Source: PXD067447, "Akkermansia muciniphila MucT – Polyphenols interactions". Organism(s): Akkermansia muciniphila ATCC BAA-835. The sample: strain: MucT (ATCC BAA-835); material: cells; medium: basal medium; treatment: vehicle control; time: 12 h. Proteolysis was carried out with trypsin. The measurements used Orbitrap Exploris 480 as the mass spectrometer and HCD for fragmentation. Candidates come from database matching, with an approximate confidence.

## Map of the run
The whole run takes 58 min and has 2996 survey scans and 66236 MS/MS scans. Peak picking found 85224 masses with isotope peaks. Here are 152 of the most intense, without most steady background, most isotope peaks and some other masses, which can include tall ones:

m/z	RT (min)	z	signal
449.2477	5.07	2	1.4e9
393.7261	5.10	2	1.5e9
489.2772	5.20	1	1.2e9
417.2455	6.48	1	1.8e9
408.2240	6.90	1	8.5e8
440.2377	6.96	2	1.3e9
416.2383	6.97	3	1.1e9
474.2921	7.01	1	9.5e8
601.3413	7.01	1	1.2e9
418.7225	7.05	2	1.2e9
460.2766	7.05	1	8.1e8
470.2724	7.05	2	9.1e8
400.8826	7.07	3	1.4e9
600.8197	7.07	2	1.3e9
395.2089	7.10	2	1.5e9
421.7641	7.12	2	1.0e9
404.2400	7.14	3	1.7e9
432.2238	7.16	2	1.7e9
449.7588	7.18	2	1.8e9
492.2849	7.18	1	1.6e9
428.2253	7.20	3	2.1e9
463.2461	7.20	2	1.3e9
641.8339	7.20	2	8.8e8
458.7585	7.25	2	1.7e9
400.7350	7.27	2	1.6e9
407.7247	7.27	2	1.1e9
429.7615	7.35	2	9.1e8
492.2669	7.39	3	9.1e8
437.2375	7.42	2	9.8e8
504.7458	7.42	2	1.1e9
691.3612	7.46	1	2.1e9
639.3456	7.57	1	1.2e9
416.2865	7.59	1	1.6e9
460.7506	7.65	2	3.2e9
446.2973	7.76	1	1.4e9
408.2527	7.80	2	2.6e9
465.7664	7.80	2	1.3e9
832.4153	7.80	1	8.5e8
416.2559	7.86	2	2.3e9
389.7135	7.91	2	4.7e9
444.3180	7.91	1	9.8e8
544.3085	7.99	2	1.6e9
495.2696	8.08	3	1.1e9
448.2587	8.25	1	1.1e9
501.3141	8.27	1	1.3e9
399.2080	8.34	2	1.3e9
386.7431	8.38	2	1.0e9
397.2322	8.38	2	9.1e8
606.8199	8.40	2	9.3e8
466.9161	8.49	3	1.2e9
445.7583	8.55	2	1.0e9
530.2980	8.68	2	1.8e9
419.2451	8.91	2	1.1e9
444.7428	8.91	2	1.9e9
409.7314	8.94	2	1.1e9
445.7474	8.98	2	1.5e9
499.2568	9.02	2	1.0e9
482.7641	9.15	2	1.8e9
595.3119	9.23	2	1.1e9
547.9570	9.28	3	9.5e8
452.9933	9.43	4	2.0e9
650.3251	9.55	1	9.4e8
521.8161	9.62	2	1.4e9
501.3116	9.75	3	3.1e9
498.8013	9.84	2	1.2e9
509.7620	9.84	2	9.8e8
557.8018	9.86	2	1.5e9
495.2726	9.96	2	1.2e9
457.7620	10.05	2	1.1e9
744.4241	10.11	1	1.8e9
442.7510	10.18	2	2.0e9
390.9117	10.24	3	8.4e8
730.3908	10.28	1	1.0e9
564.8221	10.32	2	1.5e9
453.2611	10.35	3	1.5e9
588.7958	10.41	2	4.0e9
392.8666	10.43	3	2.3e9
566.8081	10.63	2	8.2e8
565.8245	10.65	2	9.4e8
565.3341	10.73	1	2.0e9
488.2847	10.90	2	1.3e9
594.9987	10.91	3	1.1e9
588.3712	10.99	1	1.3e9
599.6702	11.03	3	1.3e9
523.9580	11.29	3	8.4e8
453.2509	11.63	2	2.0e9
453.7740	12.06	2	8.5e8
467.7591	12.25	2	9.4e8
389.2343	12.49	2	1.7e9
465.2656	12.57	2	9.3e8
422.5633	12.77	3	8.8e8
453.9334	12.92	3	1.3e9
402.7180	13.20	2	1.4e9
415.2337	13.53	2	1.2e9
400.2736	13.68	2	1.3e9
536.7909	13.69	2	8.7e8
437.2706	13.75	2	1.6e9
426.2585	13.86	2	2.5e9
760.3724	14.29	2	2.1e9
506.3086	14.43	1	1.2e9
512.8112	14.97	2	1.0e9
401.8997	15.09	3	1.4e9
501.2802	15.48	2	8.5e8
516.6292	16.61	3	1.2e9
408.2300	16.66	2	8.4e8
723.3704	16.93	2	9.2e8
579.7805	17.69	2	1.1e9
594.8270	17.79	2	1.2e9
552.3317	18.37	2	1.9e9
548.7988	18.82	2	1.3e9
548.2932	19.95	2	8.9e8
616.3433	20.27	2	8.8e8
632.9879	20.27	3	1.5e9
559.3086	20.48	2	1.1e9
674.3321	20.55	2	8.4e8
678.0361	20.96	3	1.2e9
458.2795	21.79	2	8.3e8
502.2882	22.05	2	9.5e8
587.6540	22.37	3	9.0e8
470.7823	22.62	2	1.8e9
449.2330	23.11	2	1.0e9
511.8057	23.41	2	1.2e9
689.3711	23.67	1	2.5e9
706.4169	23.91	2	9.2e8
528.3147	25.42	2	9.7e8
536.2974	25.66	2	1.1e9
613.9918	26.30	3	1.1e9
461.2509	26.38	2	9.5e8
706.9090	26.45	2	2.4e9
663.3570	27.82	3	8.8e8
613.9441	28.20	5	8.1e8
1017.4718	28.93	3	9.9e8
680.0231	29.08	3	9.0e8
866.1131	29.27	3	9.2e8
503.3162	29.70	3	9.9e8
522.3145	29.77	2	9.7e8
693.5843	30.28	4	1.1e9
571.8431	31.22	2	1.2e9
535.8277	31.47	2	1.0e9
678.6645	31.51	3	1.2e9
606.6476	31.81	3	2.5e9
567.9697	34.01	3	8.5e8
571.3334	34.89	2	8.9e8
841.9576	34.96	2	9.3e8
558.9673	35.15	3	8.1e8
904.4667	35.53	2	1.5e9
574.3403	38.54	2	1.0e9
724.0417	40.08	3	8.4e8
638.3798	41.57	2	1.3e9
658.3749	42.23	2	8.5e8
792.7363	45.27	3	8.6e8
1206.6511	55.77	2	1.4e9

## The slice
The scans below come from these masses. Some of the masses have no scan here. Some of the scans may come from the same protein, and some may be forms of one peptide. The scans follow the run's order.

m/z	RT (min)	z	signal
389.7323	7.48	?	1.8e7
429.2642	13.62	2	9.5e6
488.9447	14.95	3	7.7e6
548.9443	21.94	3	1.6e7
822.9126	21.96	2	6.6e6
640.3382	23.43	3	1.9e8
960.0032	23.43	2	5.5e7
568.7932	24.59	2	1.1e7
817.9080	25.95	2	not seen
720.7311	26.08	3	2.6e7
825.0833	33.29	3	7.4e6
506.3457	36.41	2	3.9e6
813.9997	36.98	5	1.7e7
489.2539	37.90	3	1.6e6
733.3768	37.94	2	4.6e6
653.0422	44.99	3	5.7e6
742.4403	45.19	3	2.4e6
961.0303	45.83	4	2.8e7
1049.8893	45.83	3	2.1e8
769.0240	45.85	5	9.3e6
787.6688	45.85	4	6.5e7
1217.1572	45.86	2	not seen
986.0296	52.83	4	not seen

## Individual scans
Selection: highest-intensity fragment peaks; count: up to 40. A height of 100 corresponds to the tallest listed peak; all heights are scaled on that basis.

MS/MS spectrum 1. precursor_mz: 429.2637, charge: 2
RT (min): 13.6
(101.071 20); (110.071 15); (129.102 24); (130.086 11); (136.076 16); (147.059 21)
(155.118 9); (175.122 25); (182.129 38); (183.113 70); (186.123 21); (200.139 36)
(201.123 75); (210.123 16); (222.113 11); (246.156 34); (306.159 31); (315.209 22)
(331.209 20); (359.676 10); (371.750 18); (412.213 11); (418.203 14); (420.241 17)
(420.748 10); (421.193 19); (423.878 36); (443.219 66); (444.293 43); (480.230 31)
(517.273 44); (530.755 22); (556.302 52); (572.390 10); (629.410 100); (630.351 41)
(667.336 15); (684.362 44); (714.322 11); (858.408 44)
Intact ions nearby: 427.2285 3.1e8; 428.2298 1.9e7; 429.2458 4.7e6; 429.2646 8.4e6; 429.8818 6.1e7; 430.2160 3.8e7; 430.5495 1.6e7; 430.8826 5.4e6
Top candidate: DIGKIGVR
Estimated probability: 99%
Other contenders: n/a
Source protein: Alpha-glucosidase (Amuc_1870, B2UN73)
Identified fragments:
y1	175.122
a2	201.123
y6^2	315.209
y3	331.209
y7^2	371.750
prec-NH3^2	420.748
y4	444.293
y5	572.390
y6	629.410

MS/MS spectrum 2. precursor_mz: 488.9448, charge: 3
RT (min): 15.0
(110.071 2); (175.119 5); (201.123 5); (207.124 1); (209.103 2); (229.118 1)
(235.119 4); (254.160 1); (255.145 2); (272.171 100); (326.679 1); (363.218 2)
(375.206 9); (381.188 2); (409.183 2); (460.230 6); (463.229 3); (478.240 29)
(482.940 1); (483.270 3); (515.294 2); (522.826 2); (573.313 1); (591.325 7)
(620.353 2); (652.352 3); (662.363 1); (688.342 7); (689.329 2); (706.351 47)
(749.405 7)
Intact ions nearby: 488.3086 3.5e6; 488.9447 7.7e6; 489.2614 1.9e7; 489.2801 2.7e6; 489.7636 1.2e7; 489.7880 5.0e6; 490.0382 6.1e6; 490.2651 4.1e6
Top candidate: HAPDRRPFLLSR
Estimated probability: 90%
Other contenders: n/a
Source protein: Alpha-glucosidase (Amuc_1870, B2UN73)
Identified fragments:
Imm-H	110.071
y1	175.119
b2	209.103
prec-H2O^3	482.940
prec-NH3^3	483.270
y8^2	522.826
y10-NH3^2	620.353

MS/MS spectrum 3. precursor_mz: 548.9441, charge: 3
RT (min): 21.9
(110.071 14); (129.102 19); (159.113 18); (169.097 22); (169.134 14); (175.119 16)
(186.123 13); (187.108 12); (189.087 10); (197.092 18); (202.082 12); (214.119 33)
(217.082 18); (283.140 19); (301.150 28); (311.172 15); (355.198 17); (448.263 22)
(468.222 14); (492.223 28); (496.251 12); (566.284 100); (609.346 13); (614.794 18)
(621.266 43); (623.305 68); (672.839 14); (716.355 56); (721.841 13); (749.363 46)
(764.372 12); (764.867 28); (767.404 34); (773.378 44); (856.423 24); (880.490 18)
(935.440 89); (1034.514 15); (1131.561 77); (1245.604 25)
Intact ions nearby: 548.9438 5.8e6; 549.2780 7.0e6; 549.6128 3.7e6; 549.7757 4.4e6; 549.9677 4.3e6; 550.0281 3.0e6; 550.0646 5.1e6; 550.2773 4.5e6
Top candidate: VNSVNPVWKEGMER
Estimated probability: 99%
Other contenders: n/a
Source protein: Alpha-glucosidase (Amuc_1870, B2UN73)
Identified fragments:
SV-CO internal	159.113
SV-H2O internal	169.097
y1	175.119
a2	186.123
SV internal	187.108
b2-NH3	197.092
NS internal	202.082
b2	214.119
b3-H2O	283.140
b3	301.150
VNP internal	311.172
y7^2	468.222
y4	492.223
b5-H2O	496.251
y9^2	566.284
y10-NH3^2	614.794
y5	621.266
y10^2	623.305
y11^2	672.839
y12^2	716.355
y6	749.363
y13-H2O^2	764.372
y13-NH3^2	764.867
y13^2	773.378
y7	935.440
y8	1034.514
y9	1131.561
y10	1245.604

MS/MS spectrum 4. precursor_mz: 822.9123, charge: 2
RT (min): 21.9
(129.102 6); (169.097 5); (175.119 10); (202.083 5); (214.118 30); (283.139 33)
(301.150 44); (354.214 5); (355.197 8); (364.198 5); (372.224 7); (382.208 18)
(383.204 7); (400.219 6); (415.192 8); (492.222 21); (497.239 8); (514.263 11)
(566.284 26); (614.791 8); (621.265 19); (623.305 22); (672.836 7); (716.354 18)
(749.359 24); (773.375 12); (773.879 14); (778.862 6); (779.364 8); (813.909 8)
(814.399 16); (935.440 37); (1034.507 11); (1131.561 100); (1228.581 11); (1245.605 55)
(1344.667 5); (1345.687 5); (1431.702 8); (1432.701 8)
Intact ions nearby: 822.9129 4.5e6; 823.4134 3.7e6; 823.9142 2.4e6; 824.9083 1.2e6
Same neutral mass as scan 3, at another charge and at about the same time. The peaks in common include scan 3's y8, y9, y9^2, y10, y10^2, y11^2, y12^2 and y13^2.
Top candidate: VNSVNPVWKEGMER
Estimated probability: 99%
Other contenders: n/a
Source protein: Alpha-glucosidase (Amuc_1870, B2UN73)
Identified fragments:
y1	175.119
NS internal	202.083
b2	214.118
b3-H2O	283.139
b3	301.150
a4	372.224
b4-H2O	382.208
b4	400.219
NSVN internal	415.192
y4	492.222
b5-NH3	497.239
b5	514.263
y9^2	566.284
y10-NH3^2	614.791
y5	621.265
y10^2	623.305
y11^2	672.836
y12^2	716.354
y6	749.359
y13^2	773.375
y13^2 isotope	773.879
prec-H2O^2	813.909
prec-NH3^2	814.399
y7	935.440
y8	1034.507
y9	1131.561
y10-NH3	1228.581
y10	1245.605
y11	1344.667
y12	1431.702
y12 isotope	1432.701

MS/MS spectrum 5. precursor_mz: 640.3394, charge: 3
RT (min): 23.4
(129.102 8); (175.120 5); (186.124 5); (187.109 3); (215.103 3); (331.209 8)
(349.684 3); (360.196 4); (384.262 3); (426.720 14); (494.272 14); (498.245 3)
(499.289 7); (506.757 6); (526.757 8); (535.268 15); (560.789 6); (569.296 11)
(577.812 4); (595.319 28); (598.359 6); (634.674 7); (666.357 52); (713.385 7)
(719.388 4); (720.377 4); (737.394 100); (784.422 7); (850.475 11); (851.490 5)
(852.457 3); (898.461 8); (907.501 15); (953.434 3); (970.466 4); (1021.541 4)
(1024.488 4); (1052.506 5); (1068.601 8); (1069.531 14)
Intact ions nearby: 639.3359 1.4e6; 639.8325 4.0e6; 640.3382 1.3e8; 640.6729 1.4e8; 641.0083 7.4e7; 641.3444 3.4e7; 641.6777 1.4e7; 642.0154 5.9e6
Top candidate: VGKVDVDANNGLAATYGVR
Estimated probability: 99%
Other contenders: n/a
Source protein: Thioredoxin (Amuc_0691, B2UPZ3)
Identified fragments:
a2	129.102
y1	175.120
GK internal	186.124
VD-CO internal	187.109
VD internal	215.103
y3	331.209
y7-H2O^2	360.196
b4	384.262
y4	494.272
b10-NH3^2	498.245
b5	499.289
b10^2	506.757
b11-NH3^2	526.757
b11^2	535.268
y5	595.319
b6	598.359
y6	666.357
b7	713.385
y7-H2O	719.388
y7-NH3	720.377
y7	737.394
b8	784.422
y8	850.475
b9	898.461
y9	907.501
y10	1021.541
b11-NH3	1052.506
b11	1069.531

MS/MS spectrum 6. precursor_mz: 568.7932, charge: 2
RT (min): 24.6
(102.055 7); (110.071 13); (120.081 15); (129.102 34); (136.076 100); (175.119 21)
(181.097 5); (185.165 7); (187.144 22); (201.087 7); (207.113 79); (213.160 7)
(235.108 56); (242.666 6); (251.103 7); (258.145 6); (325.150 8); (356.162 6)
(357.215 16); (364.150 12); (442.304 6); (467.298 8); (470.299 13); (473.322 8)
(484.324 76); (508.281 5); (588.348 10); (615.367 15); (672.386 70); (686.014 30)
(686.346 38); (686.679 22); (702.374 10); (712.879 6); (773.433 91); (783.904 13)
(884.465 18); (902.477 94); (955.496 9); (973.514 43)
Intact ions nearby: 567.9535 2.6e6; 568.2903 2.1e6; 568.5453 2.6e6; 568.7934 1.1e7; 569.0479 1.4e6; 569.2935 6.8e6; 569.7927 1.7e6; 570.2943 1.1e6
Top candidate: YAETGMPVLR
Estimated probability: 99%
Other contenders: n/a
Source protein: Alpha-glucosidase (Amuc_1870, B2UN73)
Identified fragments:
Imm-E	102.055
Imm-Y	136.076
y1	175.119
VL-CO internal	185.165
AE internal	201.087
a2	207.113
VL internal	213.160
b2	235.108
b3	364.150
y4-NH3	467.298
y4	484.324
y5	615.367
y6	672.386
y7	773.433
y8-H2O	884.465
y8	902.477
y9-H2O	955.496
y9	973.514

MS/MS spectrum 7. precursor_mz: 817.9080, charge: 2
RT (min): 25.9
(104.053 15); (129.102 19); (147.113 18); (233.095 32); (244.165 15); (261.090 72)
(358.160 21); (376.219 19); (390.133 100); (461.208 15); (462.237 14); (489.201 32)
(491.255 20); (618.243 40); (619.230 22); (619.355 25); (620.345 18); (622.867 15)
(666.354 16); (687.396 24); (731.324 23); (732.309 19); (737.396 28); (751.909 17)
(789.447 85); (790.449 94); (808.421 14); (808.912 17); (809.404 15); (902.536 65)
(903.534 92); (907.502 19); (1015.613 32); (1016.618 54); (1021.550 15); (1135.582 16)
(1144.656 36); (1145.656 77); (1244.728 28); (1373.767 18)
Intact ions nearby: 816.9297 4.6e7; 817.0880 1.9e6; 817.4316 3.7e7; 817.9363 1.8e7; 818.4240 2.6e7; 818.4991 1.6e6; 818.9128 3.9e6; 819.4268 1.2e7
Relative to scan 5, the neutral mass is about 284.19 Da lighter. Shared peaks include scan 5's y6, y7, y9 and y10.
Top candidate: VDVDANNGLAATYGVR
Estimated probability: 90%
Other contenders: n/a
Source protein: Thioredoxin (Amuc_0691, B2UPZ3)
Identified fragments:
y6	666.354
y7	737.396
prec-H2O^2	808.912
prec-NH3^2	809.404
y9	907.502
y10	1021.550
y11	1135.582

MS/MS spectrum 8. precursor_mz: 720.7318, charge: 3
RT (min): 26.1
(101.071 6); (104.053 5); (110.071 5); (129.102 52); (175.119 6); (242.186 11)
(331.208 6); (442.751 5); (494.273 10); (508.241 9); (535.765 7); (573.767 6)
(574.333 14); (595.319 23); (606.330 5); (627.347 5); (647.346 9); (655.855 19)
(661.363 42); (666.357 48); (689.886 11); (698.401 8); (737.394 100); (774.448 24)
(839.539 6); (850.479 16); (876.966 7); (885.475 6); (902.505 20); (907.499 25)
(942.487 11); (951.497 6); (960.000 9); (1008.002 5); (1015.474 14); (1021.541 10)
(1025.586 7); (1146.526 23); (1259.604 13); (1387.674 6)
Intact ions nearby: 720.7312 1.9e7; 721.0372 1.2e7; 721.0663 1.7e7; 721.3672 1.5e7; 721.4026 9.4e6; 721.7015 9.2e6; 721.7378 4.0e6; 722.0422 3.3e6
Against scan 5, the neutral mass is about 241.18 Da heavier. The peaks in common include scan 5's y3, y4, y5, y6, y7, y8, y9 and y10. Shifted by that mass, divided by the ion's charge: scan 5's b6 to 839.539 (b8 here), b10^2 to 627.347 (b12^2 here), b11^2 to 655.855 (b13^2 here).
Top candidate: IKVGKVDVDANNGLAATYGVR
Estimated probability: 98%
Other contenders: n/a
Source protein: Thioredoxin (Amuc_0691, B2UPZ3)
Identified fragments:
y1	175.119
b2	242.186
y3	331.208
y4	494.273
y5	595.319
b12^2	627.347
b13-NH3^2	647.346
b13^2	655.855
y6	666.357
y7	737.394
b8	839.539
y8	850.479
y9	907.499
y19-NH3^2	951.497
y19^2	960.000
y10	1021.541
Another precursor seems to contribute: ASQQLRSEDMIQISGTVAAR (3+, m/z 721.04): y6 574.333, y7 661.363, y8 774.448, y9 902.505, b9 1015.474, b10 1146.526, b11 1259.604

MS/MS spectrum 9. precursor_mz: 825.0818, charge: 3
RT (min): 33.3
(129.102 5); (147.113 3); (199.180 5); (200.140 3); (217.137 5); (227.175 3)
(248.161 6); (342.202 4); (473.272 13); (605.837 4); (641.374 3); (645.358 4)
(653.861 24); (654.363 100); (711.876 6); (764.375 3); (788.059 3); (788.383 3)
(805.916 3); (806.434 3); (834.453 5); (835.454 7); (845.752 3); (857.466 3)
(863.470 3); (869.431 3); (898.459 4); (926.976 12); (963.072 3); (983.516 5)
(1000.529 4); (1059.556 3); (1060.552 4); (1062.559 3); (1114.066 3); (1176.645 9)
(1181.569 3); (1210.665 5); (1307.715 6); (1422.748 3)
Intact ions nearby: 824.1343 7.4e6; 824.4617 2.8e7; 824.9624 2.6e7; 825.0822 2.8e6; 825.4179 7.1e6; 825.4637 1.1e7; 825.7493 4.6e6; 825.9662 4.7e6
Top candidate: NLQETEHFFGLGDKPC(pam)ALNLR
Estimated probability: 35%
Other contenders: PVVRIRYSSWNLEDHLDNMK as its M+1 isotope, 15%
Source protein: Alpha-glucosidase (Amuc_1870, B2UN73), if the peptide is right
Identified fragments (first sequence):
a2	200.140
y7	857.466

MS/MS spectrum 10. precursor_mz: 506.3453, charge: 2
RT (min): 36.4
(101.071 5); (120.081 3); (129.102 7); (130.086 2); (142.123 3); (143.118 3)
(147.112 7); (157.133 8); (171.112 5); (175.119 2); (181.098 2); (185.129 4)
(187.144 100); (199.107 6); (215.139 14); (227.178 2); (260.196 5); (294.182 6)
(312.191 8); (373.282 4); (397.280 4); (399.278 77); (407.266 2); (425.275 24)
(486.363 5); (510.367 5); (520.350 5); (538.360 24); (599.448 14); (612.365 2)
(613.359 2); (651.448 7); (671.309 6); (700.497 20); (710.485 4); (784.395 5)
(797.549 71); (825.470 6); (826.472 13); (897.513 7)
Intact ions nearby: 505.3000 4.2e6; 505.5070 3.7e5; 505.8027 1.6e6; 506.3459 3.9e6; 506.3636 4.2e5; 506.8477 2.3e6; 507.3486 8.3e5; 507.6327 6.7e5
Top candidate: TIPTLLIIK
Estimated probability: 99%
Other contenders: n/a
Source protein: Thioredoxin (Amuc_0691, B2UPZ3)
Identified fragments:
y1-H2O	129.102
y1-NH3	130.086
y1	147.112
PT-CO internal	171.112
PT-H2O internal	181.098
a2	187.144
PT internal	199.107
b2	215.139
y2	260.196
b3-H2O	294.182
b3	312.191
y3	373.282
y7^2	399.278
IPTL internal	425.275
y4	486.363
PTLLI internal	538.360
y5	599.448
PTLLII internal	651.448
y6	700.497
y7	797.549

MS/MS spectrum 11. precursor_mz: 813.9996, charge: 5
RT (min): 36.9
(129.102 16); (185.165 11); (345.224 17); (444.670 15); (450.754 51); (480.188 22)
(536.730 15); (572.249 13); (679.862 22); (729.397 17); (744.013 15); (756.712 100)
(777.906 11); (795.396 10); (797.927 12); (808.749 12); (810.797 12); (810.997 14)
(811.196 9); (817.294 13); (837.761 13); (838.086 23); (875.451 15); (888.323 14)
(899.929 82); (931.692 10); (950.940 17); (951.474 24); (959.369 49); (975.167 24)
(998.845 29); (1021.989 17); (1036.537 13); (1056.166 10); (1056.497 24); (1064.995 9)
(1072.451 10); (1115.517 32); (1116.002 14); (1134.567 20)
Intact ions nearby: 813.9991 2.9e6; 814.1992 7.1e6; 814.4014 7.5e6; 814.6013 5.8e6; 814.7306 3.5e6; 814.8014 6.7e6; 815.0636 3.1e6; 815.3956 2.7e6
Top candidate: no confident match

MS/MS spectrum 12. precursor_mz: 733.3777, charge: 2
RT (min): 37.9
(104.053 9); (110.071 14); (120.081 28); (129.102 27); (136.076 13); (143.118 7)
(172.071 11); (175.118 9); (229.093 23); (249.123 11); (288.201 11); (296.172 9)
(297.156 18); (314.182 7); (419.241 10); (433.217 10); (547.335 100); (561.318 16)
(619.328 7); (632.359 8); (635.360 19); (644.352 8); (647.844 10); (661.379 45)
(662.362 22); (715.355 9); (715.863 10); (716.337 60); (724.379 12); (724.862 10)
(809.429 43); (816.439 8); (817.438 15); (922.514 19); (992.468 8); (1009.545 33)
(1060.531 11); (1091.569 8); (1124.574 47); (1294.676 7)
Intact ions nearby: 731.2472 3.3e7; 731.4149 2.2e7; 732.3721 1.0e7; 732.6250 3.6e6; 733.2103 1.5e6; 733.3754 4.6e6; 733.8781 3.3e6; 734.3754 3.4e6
Top candidate: GNGLDSLFDPFRK
Estimated probability: 99%
Other contenders: n/a
Source protein: DUF3820 family protein (Amuc_1016, B2UQV7)
Identified fragments:
Imm-F	120.081
y1-H2O	129.102
b2	172.071
b3	229.093
y4	547.335
y10^2	619.328
y5-H2O	644.352
y11^2	647.844
y5	662.362
prec-NH3^2	724.862
y6	809.429
y7	922.514
y8	1009.545
y9	1124.574
y11	1294.676

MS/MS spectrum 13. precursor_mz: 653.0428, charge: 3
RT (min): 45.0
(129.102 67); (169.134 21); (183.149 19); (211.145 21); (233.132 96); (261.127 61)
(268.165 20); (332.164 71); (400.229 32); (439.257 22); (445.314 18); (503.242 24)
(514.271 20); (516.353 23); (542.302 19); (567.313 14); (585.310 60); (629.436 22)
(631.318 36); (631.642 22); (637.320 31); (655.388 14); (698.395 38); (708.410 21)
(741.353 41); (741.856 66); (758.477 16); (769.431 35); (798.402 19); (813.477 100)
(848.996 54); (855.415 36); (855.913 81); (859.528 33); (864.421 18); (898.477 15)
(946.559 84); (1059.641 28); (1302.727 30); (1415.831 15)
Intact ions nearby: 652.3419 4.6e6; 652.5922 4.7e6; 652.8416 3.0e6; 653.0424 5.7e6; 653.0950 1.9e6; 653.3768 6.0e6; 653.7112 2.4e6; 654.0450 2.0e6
Top candidate: M(ox)IAPIIDQLSTELAGKIK
Estimated probability: 99%
Other contenders: n/a
Source protein: Thioredoxin (Amuc_0691, B2UPZ3)
Identified fragments:
y1-H2O	129.102
PI-CO internal	183.149
PI internal	211.145
a2	233.132
b2	261.127
b3-CH4SO	268.165
b3	332.164
PIID internal	439.257
y4	445.314
y5	516.353
b5	542.302
PIIDQ internal	567.313
y6	629.436
b6	655.388
y13^2	708.410
y7	758.477
y15^2	813.477
y16^2	848.996
y8	859.528
b8	898.477
y9	946.559
y10	1059.641
y12	1302.727
y13	1415.831
Another precursor seems to contribute: ERYRDLGDFITDLDKAIANPAGR (4+, m/z 652.34): y4 400.229, y5 514.271, y6 585.310, y7 698.395, y8 769.431

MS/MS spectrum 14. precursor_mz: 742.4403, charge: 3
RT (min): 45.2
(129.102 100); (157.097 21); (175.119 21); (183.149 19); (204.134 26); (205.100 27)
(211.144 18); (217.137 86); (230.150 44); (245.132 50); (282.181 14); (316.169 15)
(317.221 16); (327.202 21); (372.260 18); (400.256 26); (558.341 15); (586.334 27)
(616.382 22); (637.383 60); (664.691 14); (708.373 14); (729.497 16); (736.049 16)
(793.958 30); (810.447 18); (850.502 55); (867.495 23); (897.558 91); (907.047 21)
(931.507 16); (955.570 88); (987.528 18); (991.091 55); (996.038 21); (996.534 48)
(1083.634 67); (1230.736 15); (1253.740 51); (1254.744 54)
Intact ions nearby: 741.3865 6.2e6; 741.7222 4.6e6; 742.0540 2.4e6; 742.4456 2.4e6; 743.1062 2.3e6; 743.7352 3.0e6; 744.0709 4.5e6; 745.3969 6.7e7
Top candidate: MIAPIIDQLSTELAGKIKVGK
Estimated probability: 90%
Other contenders: n/a
Source protein: Thioredoxin (Amuc_0691, B2UPZ3)
Identified fragments:
y1-H2O	129.102
y2	204.134
a2	217.137
b2	245.132
IAP internal	282.181
b3	316.169
y18^3	637.383
y7	729.497
y15^2	793.958
y16^2	850.502
y17^2	907.047
y18^2	955.570
y19^2	991.091
y12	1230.736

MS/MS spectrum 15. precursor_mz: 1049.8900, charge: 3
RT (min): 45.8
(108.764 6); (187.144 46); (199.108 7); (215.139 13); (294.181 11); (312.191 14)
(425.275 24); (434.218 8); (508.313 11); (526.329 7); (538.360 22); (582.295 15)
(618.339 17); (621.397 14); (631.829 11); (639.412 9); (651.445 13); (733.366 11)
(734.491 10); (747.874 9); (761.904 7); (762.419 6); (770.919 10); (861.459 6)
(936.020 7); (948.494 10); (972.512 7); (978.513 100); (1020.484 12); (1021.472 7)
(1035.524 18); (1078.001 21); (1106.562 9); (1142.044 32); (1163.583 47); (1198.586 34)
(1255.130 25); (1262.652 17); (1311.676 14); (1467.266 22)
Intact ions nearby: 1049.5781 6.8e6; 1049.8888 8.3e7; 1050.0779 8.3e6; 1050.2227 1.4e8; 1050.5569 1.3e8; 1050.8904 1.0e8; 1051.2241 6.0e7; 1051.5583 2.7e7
Relative to scan 10, the neutral mass is about 2135.97 Da heavier. The peaks in common include that scan's b2 and b3. Moved by the same mass, divided by the ion's charge: that scan's y7^2 to 1467.266 (y27^2 here).
Top candidate: TIPTLLIIKDGEIMDTMVGASSKDAIMQR
Estimated probability: 98%
Other contenders: n/a
Source protein: Thioredoxin (Amuc_0691, B2UPZ3)
Identified fragments:
a2	187.144
PT internal	199.108
b2	215.139
b3-H2O	294.181
b3	312.191
IPTL internal	425.275
y3	434.218
b5-H2O	508.313
b5	526.329
PTLLI internal	538.360
y11^2	582.295
y5	618.339
b6-H2O	621.397
y12^2	631.829
b6	639.412
PTLLII internal	651.445
y6	733.366
y14^2	747.874
y7	861.459
y8	948.494
y27^3	978.513
y19^2	1020.484
y9	1035.524
y20^2	1078.001
y10	1106.562
y21^2	1142.044
y11	1163.583
y22^2	1198.586
y23^2	1255.130
y12	1262.652
y24^2	1311.676
y27^2	1467.266

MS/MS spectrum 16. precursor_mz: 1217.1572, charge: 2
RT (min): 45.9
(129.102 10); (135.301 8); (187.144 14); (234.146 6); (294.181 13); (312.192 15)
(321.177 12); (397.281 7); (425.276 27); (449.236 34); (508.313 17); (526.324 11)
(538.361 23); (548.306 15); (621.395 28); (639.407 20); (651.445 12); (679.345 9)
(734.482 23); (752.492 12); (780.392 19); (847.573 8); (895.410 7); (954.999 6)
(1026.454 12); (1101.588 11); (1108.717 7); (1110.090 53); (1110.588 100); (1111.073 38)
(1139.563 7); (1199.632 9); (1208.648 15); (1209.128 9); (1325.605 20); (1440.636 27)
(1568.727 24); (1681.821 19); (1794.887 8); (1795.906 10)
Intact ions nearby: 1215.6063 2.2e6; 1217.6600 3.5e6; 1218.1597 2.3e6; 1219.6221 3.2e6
Against scan 15, this peptide measures about 714.35 Da lighter. Recurring here: scan 15's b3, b5 and b6. Moved by the same mass, divided by the ion's charge: that scan's y8 to 234.146 (y2 here), y9 to 321.177 (y3 here), y11 to 449.236 (y5 here), y12 to 548.306 (y6 here), y27^2 to 1110.090 (y21^2 here).
Top candidate: TIPTLLIIKDGEIMDTMVGASSK
Estimated probability: 98%
Other contenders: n/a
Source protein: Thioredoxin (Amuc_0691, B2UPZ3)
Identified fragments:
y1-H2O	129.102
a2	187.144
y2	234.146
b3-H2O	294.181
b3	312.192
y3	321.177
IPTL internal	425.276
y5	449.236
b5-H2O	508.313
b5	526.324
PTLLI internal	538.361
y6	548.306
b6-H2O	621.395
b6	639.407
PTLLII internal	651.445
y7	679.345
b7-H2O	734.482
b7	752.492
y8	780.392
b8-H2O	847.573
y9	895.410
y10	1026.454
y21-NH3^2	1101.588
y21^2	1110.090
y21^2 isotope	1110.588
prec-NH3^2	1208.648
y13	1325.605
y14	1440.636
y15	1568.727
y16	1681.821
y17	1794.887

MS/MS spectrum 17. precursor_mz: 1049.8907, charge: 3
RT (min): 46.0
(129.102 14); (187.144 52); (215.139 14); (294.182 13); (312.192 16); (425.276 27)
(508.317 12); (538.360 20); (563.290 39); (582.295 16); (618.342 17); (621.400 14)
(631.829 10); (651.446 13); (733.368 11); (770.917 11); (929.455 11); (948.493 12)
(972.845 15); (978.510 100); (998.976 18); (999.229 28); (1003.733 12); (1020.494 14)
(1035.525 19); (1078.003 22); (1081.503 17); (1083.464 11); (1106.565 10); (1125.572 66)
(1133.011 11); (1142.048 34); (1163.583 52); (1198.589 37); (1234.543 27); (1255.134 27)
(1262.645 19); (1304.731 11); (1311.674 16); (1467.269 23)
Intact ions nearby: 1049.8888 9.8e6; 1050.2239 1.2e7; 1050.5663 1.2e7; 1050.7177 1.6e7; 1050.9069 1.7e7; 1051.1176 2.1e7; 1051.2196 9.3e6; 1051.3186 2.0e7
Same precursor as scan 15 and at about the same time. The peaks in common include scan 15's y19^2, y20^2, y21^2, y22^2, y23^2, y24^2, y27^2 and y27^3.
Top candidate: TIPTLLIIKDGEIMDTMVGASSKDAIMQR
Estimated probability: 98%
Other contenders: n/a
Source protein: Thioredoxin (Amuc_0691, B2UPZ3)
Identified fragments:
a2	187.144
b2	215.139
b3-H2O	294.182
b3	312.192
IPTL internal	425.276
b5-H2O	508.317
PTLLI internal	538.360
y11^2	582.295
y5	618.342
b6-H2O	621.400
y12^2	631.829
PTLLII internal	651.446
y6	733.368
y8	948.493
y27^3	978.510
y19^2	1020.494
y9	1035.525
y20^2	1078.003
y10	1106.565
y21^2	1142.048
y11	1163.583
y22^2	1198.589
y23^2	1255.134
y12	1262.645
y24^2	1311.674
y27^2	1467.269

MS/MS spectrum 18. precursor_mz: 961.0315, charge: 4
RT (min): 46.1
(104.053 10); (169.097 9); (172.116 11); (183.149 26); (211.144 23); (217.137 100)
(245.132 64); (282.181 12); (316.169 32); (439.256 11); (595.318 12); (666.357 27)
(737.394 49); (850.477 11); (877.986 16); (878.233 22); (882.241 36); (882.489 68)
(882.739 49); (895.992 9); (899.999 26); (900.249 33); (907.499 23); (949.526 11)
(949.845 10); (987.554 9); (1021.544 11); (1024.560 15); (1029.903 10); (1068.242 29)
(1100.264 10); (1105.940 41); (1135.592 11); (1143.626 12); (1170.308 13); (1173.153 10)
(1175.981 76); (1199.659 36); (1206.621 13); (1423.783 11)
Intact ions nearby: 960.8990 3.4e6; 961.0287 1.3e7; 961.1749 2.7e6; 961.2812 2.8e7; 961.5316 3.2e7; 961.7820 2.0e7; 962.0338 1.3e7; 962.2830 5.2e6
Against scan 14, the neutral mass is about 1615.80 Da heavier. Recurring here: that scan's b2 and b3. Moved by the same mass, divided by the ion's charge: that scan's y18^3 to 1175.981 (y34^3 here).
Top candidate: MIAPIIDQLSTELAGKIKVGKVDVDANNGLAATYGVR
Estimated probability: 90%
Other contenders: n/a
Source protein: Thioredoxin (Amuc_0691, B2UPZ3)
Identified fragments:
Imm-M	104.053
AP internal	169.097
PI-CO internal	183.149
PI internal	211.144
a2	217.137
b2	245.132
IAP internal	282.181
b3	316.169
PIID internal	439.256
y5	595.318
y6	666.357
y7	737.394
y8	850.477
y34^4	882.241
y34^4 isotope	882.489
y34^4 2nd isotope	882.739
y35^4	899.999
y35^4 isotope	900.249
y9	907.499
y28^3	949.526
y10	1021.544
y30^3	1029.903
y31^3	1068.242
y32^3	1105.940
y11	1135.592
y33^3	1143.626
y23^2	1173.153
y34^3	1175.981
y35^3	1199.659
y12	1206.621
y28^2	1423.783

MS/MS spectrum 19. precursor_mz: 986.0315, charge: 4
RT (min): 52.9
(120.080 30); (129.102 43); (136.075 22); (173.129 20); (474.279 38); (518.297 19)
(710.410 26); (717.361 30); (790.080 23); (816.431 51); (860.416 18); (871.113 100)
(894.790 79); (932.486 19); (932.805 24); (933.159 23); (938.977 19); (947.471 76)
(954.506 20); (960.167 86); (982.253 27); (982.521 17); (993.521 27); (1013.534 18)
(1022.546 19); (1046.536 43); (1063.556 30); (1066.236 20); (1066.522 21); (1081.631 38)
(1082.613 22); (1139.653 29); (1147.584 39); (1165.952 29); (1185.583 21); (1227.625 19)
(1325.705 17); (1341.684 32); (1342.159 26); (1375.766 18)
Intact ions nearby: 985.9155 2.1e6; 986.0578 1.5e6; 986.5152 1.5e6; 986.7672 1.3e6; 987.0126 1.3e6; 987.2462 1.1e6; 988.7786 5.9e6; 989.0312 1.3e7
Top candidate: AFDFIREIAPATLETGRHVLKEDALTVMVNEPVMK
Estimated probability: 60%
Other contenders: n/a
Source protein: YhcH/YjgK/YiaL family protein (CXT95_10585, A0AAX0WJB1), if the peptide is right
Identified fragments:
Imm-F	120.080
y1-H2O	129.102
y4	474.279
y6	717.361
y7	816.431
y8	947.471
y26^3	960.167
b18^2	1013.534
y9	1046.536
b9	1063.556
y10	1147.584

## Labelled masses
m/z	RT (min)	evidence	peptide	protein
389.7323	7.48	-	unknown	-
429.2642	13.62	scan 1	DIGKIGVR	Alpha-glucosidase (B2UN73)
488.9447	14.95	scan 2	HAPDRRPFLLSR	Alpha-glucosidase (B2UN73)
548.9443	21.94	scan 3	VNSVNPVWKEGMER	Alpha-glucosidase (B2UN73)
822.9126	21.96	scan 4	VNSVNPVWKEGMER	Alpha-glucosidase (B2UN73)
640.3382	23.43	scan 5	VGKVDVDANNGLAATYGVR	Thioredoxin (B2UPZ3)
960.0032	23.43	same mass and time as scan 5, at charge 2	VGKVDVDANNGLAATYGVR	Thioredoxin (B2UPZ3)
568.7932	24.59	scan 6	YAETGMPVLR	Alpha-glucosidase (B2UN73)
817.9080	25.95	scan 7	VDVDANNGLAATYGVR	Thioredoxin (B2UPZ3)
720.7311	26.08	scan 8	IKVGKVDVDANNGLAATYGVR	Thioredoxin (B2UPZ3)
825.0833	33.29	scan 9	NLQETEHFFGLGDKPC(pam)ALNLR (only a guess)	Alpha-glucosidase (B2UN73), if the peptide is right
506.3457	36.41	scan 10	TIPTLLIIK	Thioredoxin (B2UPZ3)
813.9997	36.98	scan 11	unknown	-
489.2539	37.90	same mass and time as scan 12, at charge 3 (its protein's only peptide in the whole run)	GNGLDSLFDPFRK	DUF3820 family protein (B2UQV7) (rests on one peptide)
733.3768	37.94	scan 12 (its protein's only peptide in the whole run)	GNGLDSLFDPFRK	DUF3820 family protein (B2UQV7) (rests on one peptide)
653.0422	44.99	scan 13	M(ox)IAPIIDQLSTELAGKIK	Thioredoxin (B2UPZ3)
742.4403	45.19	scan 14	MIAPIIDQLSTELAGKIKVGK	Thioredoxin (B2UPZ3)
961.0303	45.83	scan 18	MIAPIIDQLSTELAGKIKVGKVDVDANNGLAATYGVR	Thioredoxin (B2UPZ3)
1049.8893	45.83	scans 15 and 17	TIPTLLIIKDGEIMDTMVGASSKDAIMQR	Thioredoxin (B2UPZ3)
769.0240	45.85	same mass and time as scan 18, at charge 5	MIAPIIDQLSTELAGKIKVGKVDVDANNGLAATYGVR	Thioredoxin (B2UPZ3)
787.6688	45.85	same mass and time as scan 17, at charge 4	TIPTLLIIKDGEIMDTMVGASSKDAIMQR	Thioredoxin (B2UPZ3)
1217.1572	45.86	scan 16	TIPTLLIIKDGEIMDTMVGASSK	Thioredoxin (B2UPZ3)
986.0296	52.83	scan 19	AFDFIREIAPATLETGRHVLKEDALTVMVNEPVMK (uncertain)	YhcH/YjgK/YiaL family protein (A0AAX0WJB1), if the peptide is right

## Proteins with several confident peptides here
- Scans 1, 2, 3, 4 and 6: 4 peptides of Alpha-glucosidase (Amuc_1870, B2UN73). These scans cover residues 335-348, 390-397, 451-462 and 578-587 of its 798 residues. Scan 9 may belong here too.
- Scans 5, 7, 8, 10, 13, 14, 15, 16, 17 and 18: 9 peptides of Thioredoxin (Amuc_0691, B2UPZ3). These scans cover residues 35-100 of its 105 residues.